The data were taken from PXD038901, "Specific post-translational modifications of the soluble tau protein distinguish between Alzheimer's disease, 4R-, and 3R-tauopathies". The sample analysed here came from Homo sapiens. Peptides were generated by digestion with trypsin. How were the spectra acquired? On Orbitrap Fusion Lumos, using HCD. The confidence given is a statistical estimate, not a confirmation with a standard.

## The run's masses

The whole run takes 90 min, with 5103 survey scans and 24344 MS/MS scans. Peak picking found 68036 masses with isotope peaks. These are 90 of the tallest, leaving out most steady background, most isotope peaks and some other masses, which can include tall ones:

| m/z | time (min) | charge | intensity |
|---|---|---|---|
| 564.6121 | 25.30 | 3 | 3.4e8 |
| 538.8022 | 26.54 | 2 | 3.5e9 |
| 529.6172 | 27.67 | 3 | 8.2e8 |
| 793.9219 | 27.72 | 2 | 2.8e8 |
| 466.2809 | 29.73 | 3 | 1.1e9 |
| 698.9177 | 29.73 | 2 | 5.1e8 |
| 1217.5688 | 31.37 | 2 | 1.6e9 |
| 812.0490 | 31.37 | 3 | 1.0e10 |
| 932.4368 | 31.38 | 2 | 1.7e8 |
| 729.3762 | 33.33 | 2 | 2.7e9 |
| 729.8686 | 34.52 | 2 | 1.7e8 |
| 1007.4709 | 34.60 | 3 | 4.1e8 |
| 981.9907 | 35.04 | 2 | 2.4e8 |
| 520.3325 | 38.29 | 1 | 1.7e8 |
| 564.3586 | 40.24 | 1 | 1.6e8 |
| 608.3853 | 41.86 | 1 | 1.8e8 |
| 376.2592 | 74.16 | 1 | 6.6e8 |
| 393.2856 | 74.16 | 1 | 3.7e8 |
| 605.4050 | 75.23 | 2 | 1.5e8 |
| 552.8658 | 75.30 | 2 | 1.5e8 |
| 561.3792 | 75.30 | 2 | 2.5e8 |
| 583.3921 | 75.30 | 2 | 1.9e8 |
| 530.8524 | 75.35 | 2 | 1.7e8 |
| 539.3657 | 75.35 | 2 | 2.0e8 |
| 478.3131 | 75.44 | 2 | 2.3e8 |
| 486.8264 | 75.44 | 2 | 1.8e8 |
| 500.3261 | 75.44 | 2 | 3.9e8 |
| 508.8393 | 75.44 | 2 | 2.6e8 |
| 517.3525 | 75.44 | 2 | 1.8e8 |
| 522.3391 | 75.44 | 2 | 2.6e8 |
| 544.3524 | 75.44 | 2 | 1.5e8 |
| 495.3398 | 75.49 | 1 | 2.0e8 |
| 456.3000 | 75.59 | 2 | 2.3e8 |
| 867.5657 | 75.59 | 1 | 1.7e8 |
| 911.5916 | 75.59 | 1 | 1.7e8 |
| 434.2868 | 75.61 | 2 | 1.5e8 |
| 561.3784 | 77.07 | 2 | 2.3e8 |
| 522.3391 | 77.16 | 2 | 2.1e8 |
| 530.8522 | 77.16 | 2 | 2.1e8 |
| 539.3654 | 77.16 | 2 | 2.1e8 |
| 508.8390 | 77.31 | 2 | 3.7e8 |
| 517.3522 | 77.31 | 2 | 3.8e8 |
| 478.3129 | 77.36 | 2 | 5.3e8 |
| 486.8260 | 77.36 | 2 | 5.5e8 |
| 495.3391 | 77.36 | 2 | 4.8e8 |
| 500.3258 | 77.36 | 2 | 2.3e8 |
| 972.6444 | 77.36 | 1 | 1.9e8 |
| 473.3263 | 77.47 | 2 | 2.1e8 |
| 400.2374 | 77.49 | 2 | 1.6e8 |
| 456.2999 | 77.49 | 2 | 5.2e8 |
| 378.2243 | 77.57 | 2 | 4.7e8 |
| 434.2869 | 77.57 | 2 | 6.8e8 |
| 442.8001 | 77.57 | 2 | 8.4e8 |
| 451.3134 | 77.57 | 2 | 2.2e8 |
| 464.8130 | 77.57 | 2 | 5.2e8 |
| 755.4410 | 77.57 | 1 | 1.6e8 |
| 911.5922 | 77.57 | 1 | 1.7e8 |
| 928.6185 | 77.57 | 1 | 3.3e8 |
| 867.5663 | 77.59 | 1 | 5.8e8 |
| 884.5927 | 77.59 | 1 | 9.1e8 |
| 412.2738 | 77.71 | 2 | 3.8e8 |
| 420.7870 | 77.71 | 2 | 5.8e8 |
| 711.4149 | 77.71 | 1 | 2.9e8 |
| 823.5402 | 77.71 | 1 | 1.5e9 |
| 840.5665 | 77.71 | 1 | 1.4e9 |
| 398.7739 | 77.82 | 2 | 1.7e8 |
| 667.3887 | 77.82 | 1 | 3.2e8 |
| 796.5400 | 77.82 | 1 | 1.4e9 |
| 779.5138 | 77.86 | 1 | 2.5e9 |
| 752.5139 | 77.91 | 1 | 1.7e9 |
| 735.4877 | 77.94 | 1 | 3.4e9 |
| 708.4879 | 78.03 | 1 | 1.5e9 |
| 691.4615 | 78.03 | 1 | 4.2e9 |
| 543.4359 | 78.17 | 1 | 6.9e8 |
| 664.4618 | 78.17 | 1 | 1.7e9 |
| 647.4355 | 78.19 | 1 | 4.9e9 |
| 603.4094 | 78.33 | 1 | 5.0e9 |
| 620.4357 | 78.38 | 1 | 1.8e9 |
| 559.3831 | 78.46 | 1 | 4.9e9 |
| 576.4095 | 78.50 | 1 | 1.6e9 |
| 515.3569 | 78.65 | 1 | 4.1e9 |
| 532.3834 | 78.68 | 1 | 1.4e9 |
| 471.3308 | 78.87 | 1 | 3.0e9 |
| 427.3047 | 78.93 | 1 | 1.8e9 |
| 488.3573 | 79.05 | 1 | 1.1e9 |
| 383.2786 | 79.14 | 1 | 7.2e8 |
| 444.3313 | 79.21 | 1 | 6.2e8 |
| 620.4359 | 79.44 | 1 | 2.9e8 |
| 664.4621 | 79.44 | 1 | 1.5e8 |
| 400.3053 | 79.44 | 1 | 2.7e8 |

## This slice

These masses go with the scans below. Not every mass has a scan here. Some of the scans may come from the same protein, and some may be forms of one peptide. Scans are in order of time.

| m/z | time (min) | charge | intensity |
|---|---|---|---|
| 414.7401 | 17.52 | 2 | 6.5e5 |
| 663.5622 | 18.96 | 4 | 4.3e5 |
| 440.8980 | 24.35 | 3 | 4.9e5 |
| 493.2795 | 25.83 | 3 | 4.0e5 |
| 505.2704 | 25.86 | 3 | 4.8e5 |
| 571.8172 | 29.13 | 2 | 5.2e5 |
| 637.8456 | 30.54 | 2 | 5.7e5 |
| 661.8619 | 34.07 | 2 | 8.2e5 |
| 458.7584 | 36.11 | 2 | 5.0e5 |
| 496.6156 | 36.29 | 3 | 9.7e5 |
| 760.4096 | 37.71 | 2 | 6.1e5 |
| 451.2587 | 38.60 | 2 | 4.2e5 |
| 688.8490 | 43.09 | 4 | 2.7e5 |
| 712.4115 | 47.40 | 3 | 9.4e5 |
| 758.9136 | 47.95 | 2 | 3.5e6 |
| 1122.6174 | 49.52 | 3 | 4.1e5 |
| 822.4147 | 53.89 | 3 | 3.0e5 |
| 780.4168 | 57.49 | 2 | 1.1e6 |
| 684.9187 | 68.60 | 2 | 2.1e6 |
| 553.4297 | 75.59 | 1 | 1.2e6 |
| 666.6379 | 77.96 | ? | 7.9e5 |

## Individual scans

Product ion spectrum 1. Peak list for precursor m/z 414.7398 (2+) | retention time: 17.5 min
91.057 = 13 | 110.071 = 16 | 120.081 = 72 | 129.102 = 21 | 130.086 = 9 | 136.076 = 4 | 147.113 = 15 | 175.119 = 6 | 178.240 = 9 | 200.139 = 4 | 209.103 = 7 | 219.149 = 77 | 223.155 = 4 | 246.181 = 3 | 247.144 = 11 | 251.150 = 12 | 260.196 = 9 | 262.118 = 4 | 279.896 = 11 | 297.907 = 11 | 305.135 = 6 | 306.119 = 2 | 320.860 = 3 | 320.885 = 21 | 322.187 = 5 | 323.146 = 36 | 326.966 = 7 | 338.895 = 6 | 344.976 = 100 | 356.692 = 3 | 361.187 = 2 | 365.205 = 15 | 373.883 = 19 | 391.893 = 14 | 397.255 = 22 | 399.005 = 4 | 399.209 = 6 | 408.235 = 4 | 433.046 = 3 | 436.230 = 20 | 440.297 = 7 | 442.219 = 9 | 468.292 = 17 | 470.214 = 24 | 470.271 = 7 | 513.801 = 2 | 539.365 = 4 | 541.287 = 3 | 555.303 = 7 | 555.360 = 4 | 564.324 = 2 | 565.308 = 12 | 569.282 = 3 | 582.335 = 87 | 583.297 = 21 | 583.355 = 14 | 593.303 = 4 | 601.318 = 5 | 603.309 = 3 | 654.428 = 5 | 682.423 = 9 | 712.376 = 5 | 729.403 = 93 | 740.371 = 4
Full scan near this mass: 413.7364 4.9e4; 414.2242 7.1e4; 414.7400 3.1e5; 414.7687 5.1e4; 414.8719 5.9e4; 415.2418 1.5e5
Ions assigned: H immonium 110.071 | F immonium 120.081 | y_1-H2O 129.102 | y_1-NH3 130.086 | y_1 147.113 | int(AH) 209.103 | a_2 219.149 | int(HI-CO) 223.155 | b_2 247.144 | int(HI) 251.150 | y_2 260.196 | int(FN) 262.118 | int(AHI) 322.187 | int(NAH) 323.146 | y_6-NH3^2 356.692 | b_3 361.187 | y_6^2 365.205 | y_3 397.255 | int(NAHI) 436.230 | y_4 468.292 | int(FNAH) 470.214 | a_5 541.287 | y_5-NH3 565.308 | b_5 569.282 | y_5 582.335 | y_6-NH3 712.376 | y_6 729.403
Interpretation: VFNAHIK
Conf.: secure
Alternative assignments: n/a

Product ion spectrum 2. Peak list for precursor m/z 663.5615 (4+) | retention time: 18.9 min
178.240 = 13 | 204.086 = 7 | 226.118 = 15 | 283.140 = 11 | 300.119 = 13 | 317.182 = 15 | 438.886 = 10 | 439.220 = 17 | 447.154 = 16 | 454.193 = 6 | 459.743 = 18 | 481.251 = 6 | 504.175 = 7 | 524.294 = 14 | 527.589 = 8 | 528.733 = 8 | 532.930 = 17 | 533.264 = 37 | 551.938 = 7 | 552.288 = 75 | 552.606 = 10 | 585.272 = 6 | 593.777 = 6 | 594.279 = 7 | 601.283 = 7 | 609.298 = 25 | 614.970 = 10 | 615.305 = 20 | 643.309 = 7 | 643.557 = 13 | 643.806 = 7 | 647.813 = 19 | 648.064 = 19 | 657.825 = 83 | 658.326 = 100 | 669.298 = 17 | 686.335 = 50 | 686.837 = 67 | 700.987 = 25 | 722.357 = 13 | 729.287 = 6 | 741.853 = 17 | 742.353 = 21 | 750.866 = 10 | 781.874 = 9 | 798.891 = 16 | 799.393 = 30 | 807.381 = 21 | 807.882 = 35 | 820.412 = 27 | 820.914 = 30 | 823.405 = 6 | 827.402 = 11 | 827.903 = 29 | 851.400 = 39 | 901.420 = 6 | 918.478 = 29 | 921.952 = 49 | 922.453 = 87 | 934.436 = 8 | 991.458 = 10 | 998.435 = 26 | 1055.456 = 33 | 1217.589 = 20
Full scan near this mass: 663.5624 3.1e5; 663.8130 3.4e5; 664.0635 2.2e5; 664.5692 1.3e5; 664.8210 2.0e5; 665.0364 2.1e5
Ions assigned: int(GPQ) 283.140 | int(P(ox)GE) 300.119 | y_3 317.182 | y_13^3 438.886 | int(P(ox)GEM(ox)) 447.154 | y_9^2 459.743 | b_5 481.251 | int(P(ox)GEM(ox)G) 504.175 | a_6 524.294 | y_16^3 532.930 | y_17^3 551.938 | b_6 552.288 | y_12^2 609.298 | y_13^2 657.825 | y_13^2 iso1 658.326 | b_14^2 669.298 | y_14^2 686.335 | y_14^2 iso1 686.837 | b_8 722.357 | y_15-NH3^2 741.853 | y_15-NH3^2 iso1 742.353 | y_16^2 798.891 | y_16^2 iso1 799.393 | a_9 823.405 | y_17^2 827.402 | b_9 851.400 | y_9 918.478 | b_10-CH4SO 934.436 | b_11-CH4SO 991.458 | b_10 998.435 | b_11 1055.456 | y_12 1217.589
Interpretation: RGPP(ox)GAP(ox)GEM(ox)GPQGPP(ox)GEP(ox)GFRGAP(ox)GK
Conf.: outside chance
Alternative assignments: n/a

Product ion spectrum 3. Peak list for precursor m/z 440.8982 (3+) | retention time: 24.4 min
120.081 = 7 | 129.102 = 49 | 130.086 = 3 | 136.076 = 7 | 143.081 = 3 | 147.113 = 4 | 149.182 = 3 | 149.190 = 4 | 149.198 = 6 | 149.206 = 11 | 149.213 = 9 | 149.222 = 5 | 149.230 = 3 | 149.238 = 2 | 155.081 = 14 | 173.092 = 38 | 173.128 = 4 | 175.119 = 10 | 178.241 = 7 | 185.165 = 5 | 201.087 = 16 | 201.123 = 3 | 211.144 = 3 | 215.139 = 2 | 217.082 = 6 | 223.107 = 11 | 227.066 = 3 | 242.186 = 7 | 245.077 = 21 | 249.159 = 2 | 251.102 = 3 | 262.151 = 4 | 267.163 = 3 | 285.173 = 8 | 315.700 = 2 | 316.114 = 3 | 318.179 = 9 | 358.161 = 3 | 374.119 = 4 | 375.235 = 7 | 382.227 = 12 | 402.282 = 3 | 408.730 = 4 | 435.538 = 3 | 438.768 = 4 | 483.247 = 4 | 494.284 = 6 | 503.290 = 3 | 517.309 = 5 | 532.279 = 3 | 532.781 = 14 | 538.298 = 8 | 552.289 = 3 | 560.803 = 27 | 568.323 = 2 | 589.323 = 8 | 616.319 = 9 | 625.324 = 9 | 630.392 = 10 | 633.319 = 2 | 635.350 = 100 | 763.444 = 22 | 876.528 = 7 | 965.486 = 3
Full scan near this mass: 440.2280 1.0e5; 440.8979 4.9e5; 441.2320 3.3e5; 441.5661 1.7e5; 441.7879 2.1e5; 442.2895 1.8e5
Ions assigned: Y immonium 136.076 | a_2 173.092 | int(IS-CO) 173.128 | y_1 175.119 | b_2 201.087 | int(IS) 201.123 | int(ED-CO) 217.082 | int(ED-H2O) 227.066 | int(IK) 242.186 | int(ED) 245.077 | y_2 262.151 | b_3 316.114 | y_5^2 318.179 | int(DEI) 358.161 | int(EDE) 374.119 | y_3 375.235 | y_6^2 382.227 | y_7^2 438.768 | y_8-H2O^2 494.284 | y_8^2 503.290 | y_4 538.298 | y_9-NH3^2 552.289 | y_9^2 560.803 | y_10-H2O^2 616.319 | y_10^2 625.324 | y_5 635.350 | y_6 763.444 | y_7 876.528
Interpretation: AEDEIKPYISR
Conf.: secure
Alternative assignments: n/a

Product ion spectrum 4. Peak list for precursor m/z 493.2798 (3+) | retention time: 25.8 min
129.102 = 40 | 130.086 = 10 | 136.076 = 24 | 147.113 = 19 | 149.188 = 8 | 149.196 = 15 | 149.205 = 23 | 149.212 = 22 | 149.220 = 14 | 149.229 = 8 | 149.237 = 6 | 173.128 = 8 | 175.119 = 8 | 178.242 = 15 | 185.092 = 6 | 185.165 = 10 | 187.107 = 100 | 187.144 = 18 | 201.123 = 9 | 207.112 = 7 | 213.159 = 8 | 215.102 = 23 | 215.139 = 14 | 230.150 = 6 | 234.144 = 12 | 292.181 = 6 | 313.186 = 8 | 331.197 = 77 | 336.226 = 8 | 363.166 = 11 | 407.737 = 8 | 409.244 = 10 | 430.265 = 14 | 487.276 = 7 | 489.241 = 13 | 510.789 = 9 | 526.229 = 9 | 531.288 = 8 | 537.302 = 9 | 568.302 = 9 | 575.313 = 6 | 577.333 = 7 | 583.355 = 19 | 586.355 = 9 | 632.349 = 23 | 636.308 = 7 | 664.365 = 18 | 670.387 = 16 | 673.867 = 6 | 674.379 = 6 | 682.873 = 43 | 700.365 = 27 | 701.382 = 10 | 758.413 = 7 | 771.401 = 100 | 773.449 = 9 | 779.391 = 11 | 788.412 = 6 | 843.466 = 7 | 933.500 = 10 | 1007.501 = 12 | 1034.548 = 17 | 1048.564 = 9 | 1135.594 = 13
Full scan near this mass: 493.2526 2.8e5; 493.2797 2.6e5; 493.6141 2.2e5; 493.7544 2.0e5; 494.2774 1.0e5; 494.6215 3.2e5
Ions assigned: y_1-H2O 129.102 | y_1-NH3 130.086 | y_1 147.113 | a_2 187.144 | b_2 215.139 | y_2 234.144 | y_3-H2O 313.186 | y_3 331.197 | b_7^2 407.737 | y_4 430.265 | precursor-H2O^3 487.276 | y_10^2 568.302 | y_5 577.333 | b_5 586.355 | y_11^2 632.349 | y_6 664.365 | y_12-H2O^2 673.867 | y_12^2 682.873 | y_7 779.391 | y_9 1007.501 | b_9 1048.564 | y_10 1135.594
Interpretation: ITKKDIDSFVPSK
Conf.: secure
Alternative assignments: n/a

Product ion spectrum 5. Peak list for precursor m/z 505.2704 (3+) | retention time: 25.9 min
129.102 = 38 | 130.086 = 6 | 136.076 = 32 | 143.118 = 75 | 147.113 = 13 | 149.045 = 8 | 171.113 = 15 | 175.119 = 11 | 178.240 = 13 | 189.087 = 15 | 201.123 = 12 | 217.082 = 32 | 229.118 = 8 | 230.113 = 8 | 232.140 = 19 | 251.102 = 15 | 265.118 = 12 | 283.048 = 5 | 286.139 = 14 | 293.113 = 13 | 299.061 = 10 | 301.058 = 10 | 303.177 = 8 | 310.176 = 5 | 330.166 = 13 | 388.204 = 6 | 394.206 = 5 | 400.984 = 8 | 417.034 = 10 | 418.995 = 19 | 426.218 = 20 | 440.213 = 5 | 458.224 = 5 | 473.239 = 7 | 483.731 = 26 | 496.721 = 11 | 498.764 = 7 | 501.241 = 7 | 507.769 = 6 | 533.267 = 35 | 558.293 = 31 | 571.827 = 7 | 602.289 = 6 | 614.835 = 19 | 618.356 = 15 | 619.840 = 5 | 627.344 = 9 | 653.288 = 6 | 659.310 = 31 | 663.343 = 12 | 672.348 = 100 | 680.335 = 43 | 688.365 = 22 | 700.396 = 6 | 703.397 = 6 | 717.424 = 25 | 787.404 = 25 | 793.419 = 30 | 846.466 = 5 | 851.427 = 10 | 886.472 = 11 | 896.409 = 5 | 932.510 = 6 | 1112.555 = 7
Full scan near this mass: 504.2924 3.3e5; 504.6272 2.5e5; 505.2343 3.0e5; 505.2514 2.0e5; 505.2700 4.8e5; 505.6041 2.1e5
Ions assigned: a_2 143.118 | b_2 171.113 | y_1 175.119 | y_2 232.140 | b_3 286.139 | int(DLT) 330.166 | y_8^2 394.206 | int(DLTQ) 458.224 | y_5 501.241 | y_10^2 507.769 | y_11^2 558.293 | y_6 602.289 | y_12^2 614.835 | y_7 659.310 | y_13-H2O^2 663.343 | y_13^2 672.348 | y_8 787.404 | y_9 886.472
Interpretation: GIDLTQVKGTGPDGR
Conf.: secure
Alternative assignments: n/a

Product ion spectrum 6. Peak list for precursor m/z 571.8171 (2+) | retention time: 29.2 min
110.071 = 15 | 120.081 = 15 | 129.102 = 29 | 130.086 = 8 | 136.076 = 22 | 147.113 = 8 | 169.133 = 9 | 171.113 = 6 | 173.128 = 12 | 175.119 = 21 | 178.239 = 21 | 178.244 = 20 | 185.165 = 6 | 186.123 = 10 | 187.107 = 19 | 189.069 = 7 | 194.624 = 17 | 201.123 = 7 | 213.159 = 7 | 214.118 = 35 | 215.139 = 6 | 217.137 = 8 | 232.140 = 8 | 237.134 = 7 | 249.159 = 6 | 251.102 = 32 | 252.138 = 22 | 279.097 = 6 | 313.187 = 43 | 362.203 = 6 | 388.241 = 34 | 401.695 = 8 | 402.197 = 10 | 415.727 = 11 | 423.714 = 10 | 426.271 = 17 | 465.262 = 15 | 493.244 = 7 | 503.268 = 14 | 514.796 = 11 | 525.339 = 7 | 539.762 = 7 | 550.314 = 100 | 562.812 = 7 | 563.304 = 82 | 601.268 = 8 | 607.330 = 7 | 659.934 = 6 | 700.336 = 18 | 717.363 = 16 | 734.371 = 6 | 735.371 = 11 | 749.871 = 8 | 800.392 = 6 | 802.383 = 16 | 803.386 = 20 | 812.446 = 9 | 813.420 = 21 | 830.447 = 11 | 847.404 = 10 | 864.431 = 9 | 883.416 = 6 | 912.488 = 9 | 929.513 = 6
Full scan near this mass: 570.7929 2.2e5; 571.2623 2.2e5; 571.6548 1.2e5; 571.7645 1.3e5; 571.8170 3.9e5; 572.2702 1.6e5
Ions assigned: y_1 175.119 | int(VI-CO) 185.165 | a_2 186.123 | int(VI) 213.159 | b_2 214.118 | y_2 232.140 | b_3 313.187 | y_3 388.241 | y_7^2 415.727 | b_4 426.271 | y_8^2 465.262 | y_4 503.268 | y_9^2 514.796 | b_5 525.339 | precursor-H2O^2 562.812 | precursor-NH3^2 563.304 | y_5-NH3 601.268 | y_6-NH3 700.336 | y_6 717.363 | y_7-NH3 813.420 | y_7 830.447 | y_8-NH3 912.488 | y_8 929.513
Interpretation: (carb)-AVVIVDDRGR
Conf.: probable
Alternative assignments: n/a

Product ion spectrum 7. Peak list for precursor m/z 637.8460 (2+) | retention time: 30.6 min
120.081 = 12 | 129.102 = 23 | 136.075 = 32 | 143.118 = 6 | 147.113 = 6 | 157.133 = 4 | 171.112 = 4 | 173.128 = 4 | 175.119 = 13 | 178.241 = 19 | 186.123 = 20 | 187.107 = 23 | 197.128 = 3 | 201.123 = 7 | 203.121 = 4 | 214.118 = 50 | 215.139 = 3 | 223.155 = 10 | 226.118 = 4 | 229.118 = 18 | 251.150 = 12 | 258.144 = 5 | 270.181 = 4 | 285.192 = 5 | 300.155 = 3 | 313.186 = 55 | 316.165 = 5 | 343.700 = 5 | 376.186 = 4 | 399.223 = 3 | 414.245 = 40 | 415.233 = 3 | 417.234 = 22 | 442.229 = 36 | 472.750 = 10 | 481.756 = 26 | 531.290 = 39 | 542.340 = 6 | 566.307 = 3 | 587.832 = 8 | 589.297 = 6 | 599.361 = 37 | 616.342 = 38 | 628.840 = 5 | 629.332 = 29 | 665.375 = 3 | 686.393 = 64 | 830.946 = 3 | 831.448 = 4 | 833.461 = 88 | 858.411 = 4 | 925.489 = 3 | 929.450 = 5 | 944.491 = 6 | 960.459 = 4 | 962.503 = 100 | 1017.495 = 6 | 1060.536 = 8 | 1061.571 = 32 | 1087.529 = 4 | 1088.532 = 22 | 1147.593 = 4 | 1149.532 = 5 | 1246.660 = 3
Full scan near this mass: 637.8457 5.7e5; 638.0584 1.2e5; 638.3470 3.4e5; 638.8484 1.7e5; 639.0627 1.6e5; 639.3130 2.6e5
Ions assigned: F immonium 120.081 | y_1 175.119 | a_2 186.123 | int(VE-CO) 201.123 | b_2 214.118 | int(VE) 229.118 | a_3 285.192 | b_3 313.186 | y_7^2 343.700 | int(VEF) 376.186 | y_4 414.245 | y_8^2 417.234 | b_4 442.229 | y_9-H2O^2 472.750 | y_9^2 481.756 | y_10^2 531.290 | y_5 542.340 | y_11^2 587.832 | b_5 589.297 | y_6 599.361 | precursor-H2O^2 628.840 | precursor-NH3^2 629.332 | y_7 686.393 | y_8 833.461 | y_9-H2O 944.491 | y_9 962.503 | y_10 1061.571
Interpretation: (carb)-GIVEFSGKPAAR
Conf.: probable
Alternative assignments: n/a

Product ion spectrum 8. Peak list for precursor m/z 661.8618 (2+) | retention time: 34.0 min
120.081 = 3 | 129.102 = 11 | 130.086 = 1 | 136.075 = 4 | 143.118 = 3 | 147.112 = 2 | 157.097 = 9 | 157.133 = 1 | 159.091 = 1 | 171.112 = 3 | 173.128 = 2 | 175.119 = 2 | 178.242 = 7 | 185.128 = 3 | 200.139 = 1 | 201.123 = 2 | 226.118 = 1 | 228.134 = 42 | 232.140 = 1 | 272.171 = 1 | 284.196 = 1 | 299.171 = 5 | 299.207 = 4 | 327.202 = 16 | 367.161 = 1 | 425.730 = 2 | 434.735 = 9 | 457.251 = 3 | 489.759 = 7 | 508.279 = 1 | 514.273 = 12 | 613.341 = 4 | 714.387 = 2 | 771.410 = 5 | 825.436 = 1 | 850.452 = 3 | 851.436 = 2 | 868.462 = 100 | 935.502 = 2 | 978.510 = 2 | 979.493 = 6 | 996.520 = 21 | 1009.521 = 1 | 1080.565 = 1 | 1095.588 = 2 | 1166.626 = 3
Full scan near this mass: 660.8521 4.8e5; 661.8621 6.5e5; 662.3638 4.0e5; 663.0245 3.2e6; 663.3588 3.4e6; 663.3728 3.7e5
Ions assigned: a_1 129.102 | int(AV-CO) 143.118 | b_1 157.097 | int(AV) 171.112 | int(TV-CO) 173.128 | y_1 175.119 | a_2 200.139 | int(TV) 201.123 | int(QP) 226.118 | b_2 228.134 | y_2 232.140 | int(AVQ) 299.171 | a_3 299.207 | b_3 327.202 | y_9-H2O^2 425.730 | y_9^2 434.735 | y_4 457.251 | y_10-H2O^2 489.759 | y_5 514.273 | y_6 613.341 | y_7 714.387 | y_8 771.410 | y_9-H2O 850.452 | y_9-NH3 851.436 | y_9 868.462 | y_10-H2O 978.510 | y_10-NH3 979.493 | y_10 996.520 | y_11 1095.588 | y_12 1166.626
Interpretation: (carb)-IAVQPGTVGPQGR
Conf.: probable
Alternative assignments: n/a

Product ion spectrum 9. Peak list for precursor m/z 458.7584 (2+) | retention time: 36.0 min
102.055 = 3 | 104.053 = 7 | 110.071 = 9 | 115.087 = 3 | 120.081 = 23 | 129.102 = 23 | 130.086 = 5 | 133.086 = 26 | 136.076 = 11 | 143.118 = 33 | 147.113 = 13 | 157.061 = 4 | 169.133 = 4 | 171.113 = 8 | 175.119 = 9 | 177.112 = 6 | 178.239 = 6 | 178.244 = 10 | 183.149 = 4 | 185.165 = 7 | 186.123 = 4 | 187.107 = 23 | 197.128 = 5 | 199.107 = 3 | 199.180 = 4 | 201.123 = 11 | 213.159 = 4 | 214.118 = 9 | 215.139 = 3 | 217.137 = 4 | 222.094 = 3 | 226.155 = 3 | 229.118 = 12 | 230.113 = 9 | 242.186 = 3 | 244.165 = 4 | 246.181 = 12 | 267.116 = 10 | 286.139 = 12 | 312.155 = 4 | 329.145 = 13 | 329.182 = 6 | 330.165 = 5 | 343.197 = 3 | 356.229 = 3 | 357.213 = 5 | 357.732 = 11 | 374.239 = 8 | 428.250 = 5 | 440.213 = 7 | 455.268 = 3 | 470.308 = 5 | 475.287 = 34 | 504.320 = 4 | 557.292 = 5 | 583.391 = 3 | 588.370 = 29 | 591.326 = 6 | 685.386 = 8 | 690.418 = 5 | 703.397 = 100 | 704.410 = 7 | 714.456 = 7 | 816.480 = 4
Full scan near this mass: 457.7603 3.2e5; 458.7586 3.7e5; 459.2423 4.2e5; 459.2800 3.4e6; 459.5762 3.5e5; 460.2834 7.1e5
Ions assigned: y_1-H2O 129.102 | y_1-NH3 130.086 | y_1 147.113 | a_2 186.123 | b_2 214.118 | y_2 246.181 | int(DLT-H2O) 312.155 | b_3 329.145 | int(TQV) 329.182 | int(DLT) 330.165 | y_6-H2O^2 343.197 | y_3-H2O 356.229 | y_3-NH3 357.213 | y_3 374.239 | y_4 475.287 | y_5 588.370 | y_6-H2O 685.386 | y_6 703.397 | y_7 816.480
Interpretation: (carb)-GIDLTQVK
Conf.: probable
Alternative assignments: n/a

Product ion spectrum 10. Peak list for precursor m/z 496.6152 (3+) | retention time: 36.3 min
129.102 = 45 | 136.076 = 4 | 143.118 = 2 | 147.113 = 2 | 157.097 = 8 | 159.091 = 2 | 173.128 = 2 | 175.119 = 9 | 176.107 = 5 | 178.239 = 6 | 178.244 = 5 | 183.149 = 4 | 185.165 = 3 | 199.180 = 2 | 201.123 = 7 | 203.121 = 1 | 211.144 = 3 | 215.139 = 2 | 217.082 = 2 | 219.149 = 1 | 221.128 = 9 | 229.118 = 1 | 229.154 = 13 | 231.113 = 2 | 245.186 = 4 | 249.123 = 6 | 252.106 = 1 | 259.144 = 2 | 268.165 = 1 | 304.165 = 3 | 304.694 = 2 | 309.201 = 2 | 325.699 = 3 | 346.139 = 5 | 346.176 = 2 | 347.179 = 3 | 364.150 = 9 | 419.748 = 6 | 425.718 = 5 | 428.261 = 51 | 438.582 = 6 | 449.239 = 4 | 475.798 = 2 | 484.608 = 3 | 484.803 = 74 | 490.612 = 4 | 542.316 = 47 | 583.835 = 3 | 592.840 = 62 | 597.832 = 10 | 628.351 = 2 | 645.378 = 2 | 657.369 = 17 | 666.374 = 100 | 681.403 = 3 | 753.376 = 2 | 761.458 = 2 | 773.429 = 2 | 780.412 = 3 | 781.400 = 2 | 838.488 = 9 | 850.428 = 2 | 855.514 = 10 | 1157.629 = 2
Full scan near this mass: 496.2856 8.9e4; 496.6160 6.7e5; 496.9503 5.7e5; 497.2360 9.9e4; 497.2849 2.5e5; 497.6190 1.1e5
Ions assigned: a_2 129.102 | b_2 157.097 | int(IS-CO) 173.128 | y_1 175.119 | int(IP-CO) 183.149 | int(IS) 201.123 | int(IP) 211.144 | int(TD) 217.082 | int(FT-CO) 221.128 | int(DI) 229.118 | int(FT-H2O) 231.113 | int(FT) 249.123 | b_3 304.165 | int(FTD-H2O) 346.139 | int(FTD) 364.150 | y_7-NH3^2 419.748 | y_7^2 428.261 | y_8-H2O^2 475.798 | y_8^2 484.803 | precursor-H2O^3 490.612 | y_9^2 542.316 | y_10-H2O^2 583.835 | y_10^2 592.840 | y_5-NH3 628.351 | y_5 645.378 | b_12^2 657.369 | y_11^2 666.374 | int(PISNIR) 681.403 | y_7-NH3 838.488 | y_7 855.514 | b_11 1157.629
Interpretation: GVFTDIPISNIRR
Conf.: secure
Alternative assignments: n/a

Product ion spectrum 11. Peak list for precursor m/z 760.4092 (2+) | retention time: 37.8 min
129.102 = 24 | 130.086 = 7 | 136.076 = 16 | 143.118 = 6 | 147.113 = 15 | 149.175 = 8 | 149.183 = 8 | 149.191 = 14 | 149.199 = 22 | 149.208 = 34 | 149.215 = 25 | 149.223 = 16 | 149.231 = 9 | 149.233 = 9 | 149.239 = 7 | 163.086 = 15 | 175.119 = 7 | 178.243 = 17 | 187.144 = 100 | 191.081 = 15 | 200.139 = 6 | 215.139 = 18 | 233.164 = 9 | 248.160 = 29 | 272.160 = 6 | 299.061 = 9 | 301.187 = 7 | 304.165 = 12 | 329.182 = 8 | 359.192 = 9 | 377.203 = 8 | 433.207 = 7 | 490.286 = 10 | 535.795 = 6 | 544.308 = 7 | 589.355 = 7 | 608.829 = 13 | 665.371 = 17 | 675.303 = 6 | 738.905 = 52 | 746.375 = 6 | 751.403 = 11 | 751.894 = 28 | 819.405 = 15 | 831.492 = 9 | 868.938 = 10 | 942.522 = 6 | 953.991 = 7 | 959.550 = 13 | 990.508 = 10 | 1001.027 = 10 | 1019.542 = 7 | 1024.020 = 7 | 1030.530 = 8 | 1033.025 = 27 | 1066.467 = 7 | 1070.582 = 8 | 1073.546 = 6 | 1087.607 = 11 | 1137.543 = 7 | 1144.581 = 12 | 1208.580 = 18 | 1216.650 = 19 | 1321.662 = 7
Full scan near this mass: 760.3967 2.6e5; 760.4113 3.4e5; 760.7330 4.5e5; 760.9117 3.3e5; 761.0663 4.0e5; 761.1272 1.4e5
Ions assigned: y_1-H2O 129.102 | y_1-NH3 130.086 | y_1 147.113 | a_1 163.086 | b_1 191.081 | y_2 248.160 | b_2 304.165 | y_3-H2O 359.192 | y_3 377.203 | b_3 433.207 | y_4 490.286 | y_9-NH3^2 535.795 | y_9^2 544.308 | y_5 589.355 | y_10^2 608.829 | y_11^2 665.371 | precursor-H2O^2 751.403 | precursor-NH3^2 751.894 | y_7 831.492 | y_8-NH3 942.522 | y_8 959.550 | b_8 1030.530 | y_9-NH3 1070.582 | y_9 1087.607 | y_10 1216.650
Interpretation: (carb)-FLEQQNKVLETK
Conf.: probable
Alternative assignments: n/a

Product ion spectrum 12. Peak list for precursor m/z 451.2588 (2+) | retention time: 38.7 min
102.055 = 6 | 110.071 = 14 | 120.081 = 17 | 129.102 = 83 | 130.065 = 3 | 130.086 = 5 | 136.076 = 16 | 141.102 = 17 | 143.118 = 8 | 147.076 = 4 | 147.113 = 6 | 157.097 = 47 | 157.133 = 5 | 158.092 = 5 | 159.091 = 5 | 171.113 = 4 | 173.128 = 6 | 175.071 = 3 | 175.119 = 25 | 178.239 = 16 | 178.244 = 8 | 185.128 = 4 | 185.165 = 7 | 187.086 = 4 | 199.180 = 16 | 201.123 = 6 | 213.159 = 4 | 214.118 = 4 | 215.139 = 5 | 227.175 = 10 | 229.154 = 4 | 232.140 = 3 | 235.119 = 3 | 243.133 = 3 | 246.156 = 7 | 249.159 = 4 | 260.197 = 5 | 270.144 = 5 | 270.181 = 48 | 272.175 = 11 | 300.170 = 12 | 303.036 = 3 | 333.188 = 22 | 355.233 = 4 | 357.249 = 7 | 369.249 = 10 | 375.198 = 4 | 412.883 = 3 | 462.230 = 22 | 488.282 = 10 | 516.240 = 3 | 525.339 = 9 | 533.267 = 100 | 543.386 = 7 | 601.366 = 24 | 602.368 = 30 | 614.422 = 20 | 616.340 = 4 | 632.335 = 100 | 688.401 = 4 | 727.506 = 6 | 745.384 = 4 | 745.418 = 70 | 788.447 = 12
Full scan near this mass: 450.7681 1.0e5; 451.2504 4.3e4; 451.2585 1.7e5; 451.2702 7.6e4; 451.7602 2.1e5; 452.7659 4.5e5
Ions assigned: E immonium 102.055 | a_1 129.102 | int(VA-CO) 143.118 | b_1 157.097 | y_1-NH3 158.092 | int(VA) 171.113 | y_1 175.119 | int(LV-CO) 185.165 | int(LV) 213.159 | b_2 270.181 | y_3 333.188 | b_3 369.249 | y_4 462.230 | y_5-NH3 516.240 | y_5 533.267 | y_6 632.335 | y_7 745.418
Interpretation: (carb)-ILVAEGTR
Conf.: probable
Alternative assignments: n/a

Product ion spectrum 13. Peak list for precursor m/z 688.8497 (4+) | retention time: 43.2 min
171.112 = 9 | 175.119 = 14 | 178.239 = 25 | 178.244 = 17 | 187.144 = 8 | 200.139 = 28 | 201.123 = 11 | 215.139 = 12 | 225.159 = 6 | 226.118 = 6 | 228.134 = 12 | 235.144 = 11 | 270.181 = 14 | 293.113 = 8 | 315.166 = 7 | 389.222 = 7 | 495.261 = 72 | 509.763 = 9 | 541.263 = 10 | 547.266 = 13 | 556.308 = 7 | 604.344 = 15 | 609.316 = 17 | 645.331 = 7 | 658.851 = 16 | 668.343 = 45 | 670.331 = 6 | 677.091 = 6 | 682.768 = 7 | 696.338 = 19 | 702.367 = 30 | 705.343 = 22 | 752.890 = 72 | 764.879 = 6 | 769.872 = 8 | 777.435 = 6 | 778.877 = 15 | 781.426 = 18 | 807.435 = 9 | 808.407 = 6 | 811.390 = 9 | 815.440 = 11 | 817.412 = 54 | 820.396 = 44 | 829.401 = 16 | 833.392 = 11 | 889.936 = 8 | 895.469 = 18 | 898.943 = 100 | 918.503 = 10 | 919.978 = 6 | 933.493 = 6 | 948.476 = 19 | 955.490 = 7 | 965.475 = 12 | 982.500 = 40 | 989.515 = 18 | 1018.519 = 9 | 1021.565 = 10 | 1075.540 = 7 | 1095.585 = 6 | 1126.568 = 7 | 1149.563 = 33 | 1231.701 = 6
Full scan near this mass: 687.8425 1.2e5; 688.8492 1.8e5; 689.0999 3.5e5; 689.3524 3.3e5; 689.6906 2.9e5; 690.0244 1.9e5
Ions assigned: b_3 315.166 | b_5 556.308 | y_6-CH4SO 604.344 | y_6 668.343 | b_13-H2O^2 696.338 | b_13^2 705.343 | b_14-H2O^2 769.872 | b_14^2 778.877 | y_7 781.426 | b_15-H2O^2 820.396 | b_15^2 829.401 | y_8 895.469 | y_9-CH4SO 918.503 | y_9-NH3 965.475 | y_9 982.500 | y_10 1095.585
Interpretation: EGKLQPHEFQGGTFTISNLGM(ox)FGIK
Conf.: probable
Alternative assignments: n/a

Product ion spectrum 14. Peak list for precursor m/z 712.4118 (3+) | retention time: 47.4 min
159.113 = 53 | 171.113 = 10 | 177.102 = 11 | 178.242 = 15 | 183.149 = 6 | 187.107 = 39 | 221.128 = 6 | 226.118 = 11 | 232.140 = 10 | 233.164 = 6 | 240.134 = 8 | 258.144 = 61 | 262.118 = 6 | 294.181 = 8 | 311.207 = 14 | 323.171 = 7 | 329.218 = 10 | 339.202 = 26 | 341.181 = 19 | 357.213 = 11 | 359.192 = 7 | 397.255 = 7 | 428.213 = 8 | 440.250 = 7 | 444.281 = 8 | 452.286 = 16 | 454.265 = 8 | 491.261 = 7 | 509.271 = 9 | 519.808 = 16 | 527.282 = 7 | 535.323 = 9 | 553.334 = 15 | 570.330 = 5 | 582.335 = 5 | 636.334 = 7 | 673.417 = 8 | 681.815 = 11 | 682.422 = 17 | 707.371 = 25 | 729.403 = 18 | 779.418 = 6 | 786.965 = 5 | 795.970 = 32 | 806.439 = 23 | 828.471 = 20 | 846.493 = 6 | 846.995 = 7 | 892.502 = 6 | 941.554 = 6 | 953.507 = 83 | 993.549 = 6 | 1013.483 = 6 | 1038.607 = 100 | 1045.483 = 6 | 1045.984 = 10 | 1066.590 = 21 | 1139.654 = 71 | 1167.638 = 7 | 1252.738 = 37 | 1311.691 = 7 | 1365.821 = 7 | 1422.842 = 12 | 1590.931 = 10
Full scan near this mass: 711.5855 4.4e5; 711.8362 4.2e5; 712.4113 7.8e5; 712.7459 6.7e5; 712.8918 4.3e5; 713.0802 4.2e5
Compared with scan 1, the neutral mass is about 1306.75 Da heavier. Recurring here: that scan's y_3, y_5 and y_6.
Ions assigned: a_2 159.113 | int(VA) 171.113 | b_2 187.107 | int(PAG) 226.118 | b_3-H2O 240.134 | b_3 258.144 | int(FN) 262.118 | a_4 329.218 | b_4-H2O 339.202 | b_4 357.213 | int(AVST) 359.192 | y_3 397.255 | int(PAGLI) 452.286 | y_9^2 519.808 | b_6-H2O 527.282 | int(PAGLIT) 553.334 | y_10^2 570.330 | y_5 582.335 | y_6 729.403 | y_15-H2O^2 786.965 | y_15^2 795.970 | y_7 828.471 | y_16^2 846.493 | y_16^2 iso1 846.995 | y_8 941.554 | y_9 1038.607 | y_10 1139.654 | y_11 1252.738 | y_12 1365.821 | y_13 1422.842 | y_15 1590.931
Interpretation: SVAVSTPAGLITPIVFNAHIK
Conf.: secure
Alternative assignments: n/a

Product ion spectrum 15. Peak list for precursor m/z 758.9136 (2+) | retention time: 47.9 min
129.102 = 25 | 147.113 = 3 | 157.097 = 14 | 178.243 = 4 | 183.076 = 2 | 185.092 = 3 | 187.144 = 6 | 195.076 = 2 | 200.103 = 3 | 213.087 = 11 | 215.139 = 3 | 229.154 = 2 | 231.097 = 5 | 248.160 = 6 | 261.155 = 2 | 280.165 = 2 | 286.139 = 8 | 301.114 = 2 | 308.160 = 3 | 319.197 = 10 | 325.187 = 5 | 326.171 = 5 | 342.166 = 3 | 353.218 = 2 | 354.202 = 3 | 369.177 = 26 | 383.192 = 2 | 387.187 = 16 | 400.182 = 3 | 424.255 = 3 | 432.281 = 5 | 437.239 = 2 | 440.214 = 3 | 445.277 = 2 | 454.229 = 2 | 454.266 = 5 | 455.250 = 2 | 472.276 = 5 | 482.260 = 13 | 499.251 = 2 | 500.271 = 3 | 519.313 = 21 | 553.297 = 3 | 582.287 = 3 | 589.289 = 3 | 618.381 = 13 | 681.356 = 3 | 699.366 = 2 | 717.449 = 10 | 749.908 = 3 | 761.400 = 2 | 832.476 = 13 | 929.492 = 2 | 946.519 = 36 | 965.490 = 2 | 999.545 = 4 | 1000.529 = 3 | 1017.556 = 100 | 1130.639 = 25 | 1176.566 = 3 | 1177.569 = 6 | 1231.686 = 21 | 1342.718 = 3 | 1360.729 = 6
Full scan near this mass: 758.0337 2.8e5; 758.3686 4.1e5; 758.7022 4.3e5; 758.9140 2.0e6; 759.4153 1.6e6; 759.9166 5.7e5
Ions assigned: a_2 129.102 | y_1 147.113 | b_2 157.097 | int(TI-CO) 187.144 | int(ET-H2O) 213.087 | int(TI) 215.139 | int(ET) 231.097 | y_2 248.160 | b_3 286.139 | int(AND) 301.114 | y_3 319.197 | b_4-H2O 369.177 | b_4 387.187 | int(ANDV) 400.182 | y_4 432.281 | a_5 472.276 | b_5-H2O 482.260 | b_5 500.271 | y_5 519.313 | b_6-H2O 553.297 | y_6 618.381 | y_7 717.449 | precursor-H2O^2 749.908 | y_8 832.476 | y_9-NH3 929.492 | y_9 946.519 | y_10-H2O 999.545 | y_10-NH3 1000.529 | y_10 1017.556 | y_11 1130.639 | y_12 1231.686 | y_13-H2O 1342.718 | y_13 1360.729
Interpretation: GVETIANDVVSLATK
Conf.: secure
Alternative assignments: n/a

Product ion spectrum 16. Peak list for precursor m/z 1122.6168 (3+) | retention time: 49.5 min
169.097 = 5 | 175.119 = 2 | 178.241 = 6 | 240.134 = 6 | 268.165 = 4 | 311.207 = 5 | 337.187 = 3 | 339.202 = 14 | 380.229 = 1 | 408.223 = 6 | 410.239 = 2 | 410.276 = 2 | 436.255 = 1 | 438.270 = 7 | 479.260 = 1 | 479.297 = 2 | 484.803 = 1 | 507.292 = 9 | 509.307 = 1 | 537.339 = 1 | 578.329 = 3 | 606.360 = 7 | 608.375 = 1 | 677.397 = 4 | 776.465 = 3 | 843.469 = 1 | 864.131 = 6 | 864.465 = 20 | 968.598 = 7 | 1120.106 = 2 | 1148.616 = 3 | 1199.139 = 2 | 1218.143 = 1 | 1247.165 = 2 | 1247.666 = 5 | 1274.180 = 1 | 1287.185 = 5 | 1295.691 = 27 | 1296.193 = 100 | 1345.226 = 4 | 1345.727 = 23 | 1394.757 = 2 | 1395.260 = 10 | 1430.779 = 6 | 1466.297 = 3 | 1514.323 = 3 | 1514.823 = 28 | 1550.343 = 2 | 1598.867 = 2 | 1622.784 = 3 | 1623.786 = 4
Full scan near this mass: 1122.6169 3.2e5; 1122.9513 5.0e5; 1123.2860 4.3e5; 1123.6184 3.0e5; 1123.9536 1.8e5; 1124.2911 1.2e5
Ions assigned: y_1 175.119 | int(APA) 240.134 | b_3 268.165 | a_4 311.207 | int(APAP) 337.187 | b_4 339.202 | int(PAPAA) 408.223 | b_5 436.255 | int(PAAVV) 438.270 | a_6 479.297 | y_8^2 484.803 | b_6 507.292 | b_7 578.329 | b_8 677.397 | b_9 776.465 | y_15^2 843.469 | y_8 968.598 | y_24^2 1247.165 | y_25-NH3^2 1287.185 | y_25^2 1295.691 | y_26^2 1345.226 | y_27^2 1394.757 | y_30^2 1514.323
Interpretation: VAPAPAAVVPPTGPGMAPVPTGVFTDIPISNIRR
Conf.: probable
Alternative assignments: n/a

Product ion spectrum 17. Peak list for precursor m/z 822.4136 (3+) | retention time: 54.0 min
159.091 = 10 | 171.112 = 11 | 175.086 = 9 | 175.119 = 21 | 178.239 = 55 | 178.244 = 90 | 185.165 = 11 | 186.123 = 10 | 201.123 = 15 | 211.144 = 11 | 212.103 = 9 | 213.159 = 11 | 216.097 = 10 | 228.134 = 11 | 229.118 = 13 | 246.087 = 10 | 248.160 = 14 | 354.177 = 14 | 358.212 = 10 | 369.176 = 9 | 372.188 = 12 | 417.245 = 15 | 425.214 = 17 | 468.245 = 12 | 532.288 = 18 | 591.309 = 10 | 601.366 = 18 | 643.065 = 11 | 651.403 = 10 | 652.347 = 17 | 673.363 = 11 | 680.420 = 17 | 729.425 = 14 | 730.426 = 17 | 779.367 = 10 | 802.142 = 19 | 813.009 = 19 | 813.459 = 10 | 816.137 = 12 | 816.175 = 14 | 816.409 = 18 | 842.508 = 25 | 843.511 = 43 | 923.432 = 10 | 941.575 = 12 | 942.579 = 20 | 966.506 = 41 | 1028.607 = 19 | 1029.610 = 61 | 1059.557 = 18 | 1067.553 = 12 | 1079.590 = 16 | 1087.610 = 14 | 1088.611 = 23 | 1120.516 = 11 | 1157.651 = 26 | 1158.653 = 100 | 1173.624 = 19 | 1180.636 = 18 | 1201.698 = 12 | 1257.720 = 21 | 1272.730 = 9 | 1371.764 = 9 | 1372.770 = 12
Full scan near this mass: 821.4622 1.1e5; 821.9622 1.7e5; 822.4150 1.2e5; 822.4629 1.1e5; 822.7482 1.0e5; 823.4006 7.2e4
Ions assigned: y_6 652.347 | precursor-H2O^3 816.409 | b_7 923.432 | y_9 966.506 | y_10 1079.590 | b_10-H2O 1120.516 | y_11 1180.636
Interpretation: (carb)-LQPHEFQGGTFTISNLGMFGIK
Conf.: outside chance
Alternative assignments: n/a

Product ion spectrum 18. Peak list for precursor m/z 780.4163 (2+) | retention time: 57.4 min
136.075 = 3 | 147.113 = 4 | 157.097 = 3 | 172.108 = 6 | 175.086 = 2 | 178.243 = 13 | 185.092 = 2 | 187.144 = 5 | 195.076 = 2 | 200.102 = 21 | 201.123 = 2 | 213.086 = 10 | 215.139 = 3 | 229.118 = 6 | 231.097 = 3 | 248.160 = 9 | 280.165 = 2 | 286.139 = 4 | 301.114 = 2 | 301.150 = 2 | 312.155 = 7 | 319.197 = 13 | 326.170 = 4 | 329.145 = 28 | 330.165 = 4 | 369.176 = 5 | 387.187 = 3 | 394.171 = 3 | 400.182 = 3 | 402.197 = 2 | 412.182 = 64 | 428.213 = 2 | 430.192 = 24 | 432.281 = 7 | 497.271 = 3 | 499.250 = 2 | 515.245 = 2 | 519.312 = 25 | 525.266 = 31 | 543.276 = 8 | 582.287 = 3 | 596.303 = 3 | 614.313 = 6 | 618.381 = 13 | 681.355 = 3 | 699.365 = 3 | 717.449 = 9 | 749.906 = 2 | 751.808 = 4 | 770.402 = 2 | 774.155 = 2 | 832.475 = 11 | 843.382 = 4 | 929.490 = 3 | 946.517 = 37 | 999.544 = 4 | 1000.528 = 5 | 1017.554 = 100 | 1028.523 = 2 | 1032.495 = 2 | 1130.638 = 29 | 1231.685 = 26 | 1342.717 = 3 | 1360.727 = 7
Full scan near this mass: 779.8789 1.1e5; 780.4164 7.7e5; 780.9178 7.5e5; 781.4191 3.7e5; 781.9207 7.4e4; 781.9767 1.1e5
Relative to scan 15, the neutral mass is about 43.01 Da heavier. Shared peaks include that scan's y_6, y_7, y_8, y_9, y_10, y_11, y_12 and y_13. Moved by the same mass: that scan's b_2 to 200.102, b_3 to 329.145, b_4 to 430.192, b_5 to 543.276.
Ions assigned: y_1 147.113 | a_2 172.108 | int(TI-CO) 187.144 | b_2 200.102 | int(SL) 201.123 | int(ET-H2O) 213.086 | int(TI) 215.139 | int(VE) 229.118 | int(ET) 231.097 | y_2 248.160 | int(AND) 301.114 | a_3 301.150 | int(VET-H2O) 312.155 | y_3 319.197 | b_3 329.145 | int(VET) 330.165 | int(ANDV) 400.182 | a_4 402.197 | b_4-H2O 412.182 | int(NDVV) 428.213 | b_4 430.192 | y_4 432.281 | y_5 519.312 | b_5-H2O 525.266 | b_5 543.276 | b_6-H2O 596.303 | b_6 614.313 | y_6 618.381 | y_7 717.449 | y_8 832.475 | b_8 843.382 | y_9-NH3 929.490 | y_9 946.517 | y_10-H2O 999.544 | y_10-NH3 1000.528 | y_10 1017.554 | y_11 1130.638 | y_12 1231.685 | y_13-H2O 1342.717 | y_13 1360.727
Interpretation: (carb)-GVETIANDVVSLATK
Conf.: probable
Alternative assignments: n/a

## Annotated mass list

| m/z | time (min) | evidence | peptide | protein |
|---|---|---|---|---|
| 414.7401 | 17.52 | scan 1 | VFNAHIK | DLAT |
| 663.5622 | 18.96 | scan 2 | RGPP(ox)GAP(ox)GEM(ox)GPQGPP(ox)GEP(ox)GFRGAP(ox)GK (only a guess) | COL4A2, if the peptide is right |
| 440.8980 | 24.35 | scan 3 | AEDEIKPYISR | COL4A2 |
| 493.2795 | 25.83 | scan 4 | ITKKDIDSFVPSK | DLAT |
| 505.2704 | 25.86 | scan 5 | GIDLTQVKGTGPDGR | DLAT |
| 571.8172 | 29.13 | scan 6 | (carb)-AVVIVDDRGR | NONO (or a close relative) |
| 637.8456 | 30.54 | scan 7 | (carb)-GIVEFSGKPAAR | NONO |
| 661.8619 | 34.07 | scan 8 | (carb)-IAVQPGTVGPQGR | COL4A2 |
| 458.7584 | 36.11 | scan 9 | (carb)-GIDLTQVK | DLAT |
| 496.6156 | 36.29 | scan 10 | GVFTDIPISNIRR | DLAT |
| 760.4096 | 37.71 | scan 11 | (carb)-FLEQQNKVLETK | KRT6A (or a close relative) |
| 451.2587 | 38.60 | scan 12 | (carb)-ILVAEGTR | DLAT |
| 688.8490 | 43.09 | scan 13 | EGKLQPHEFQGGTFTISNLGM(ox)FGIK | DLAT |
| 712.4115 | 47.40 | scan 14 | SVAVSTPAGLITPIVFNAHIK | DLAT |
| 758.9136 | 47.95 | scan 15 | GVETIANDVVSLATK | DLAT |
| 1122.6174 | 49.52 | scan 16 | VAPAPAAVVPPTGPGMAPVPTGVFTDIPISNIRR | DLAT |
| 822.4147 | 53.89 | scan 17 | (carb)-LQPHEFQGGTFTISNLGMFGIK (only a guess) | DLAT, if the peptide is right |
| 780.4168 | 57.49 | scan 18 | (carb)-GVETIANDVVSLATK | DLAT |
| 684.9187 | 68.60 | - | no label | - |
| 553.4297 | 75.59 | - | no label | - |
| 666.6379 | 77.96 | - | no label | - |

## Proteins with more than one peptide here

- Scans 1, 4, 5, 9, 10, 12, 13, 14, 15, 16 and 18: 10 peptides of Dihydrolipoyllysine-residue acetyltransferase component of pyruvate dehydrogenase complex, mitochondrial (DLAT, P10515). These scans cover residues 148-155, 369-430, 512-547 and 550-574 of its 647 residues. Scan 17 may belong here too.
- Scans 3 and 8: 2 peptides of Collagen alpha-2(IV) chain (COL4A2, P08572). These scans cover residues 1397-1409 and 1579-1589 of its 1712 residues. Scan 2 may belong here too.
- Scans 6 and 7: 2 peptides of Non-POU domain-containing octamer-binding protein (NONO, Q15233). These scans cover residues 177-186 and 191-202 of its 471 residues. 1 of the peptides could also come from a close relative.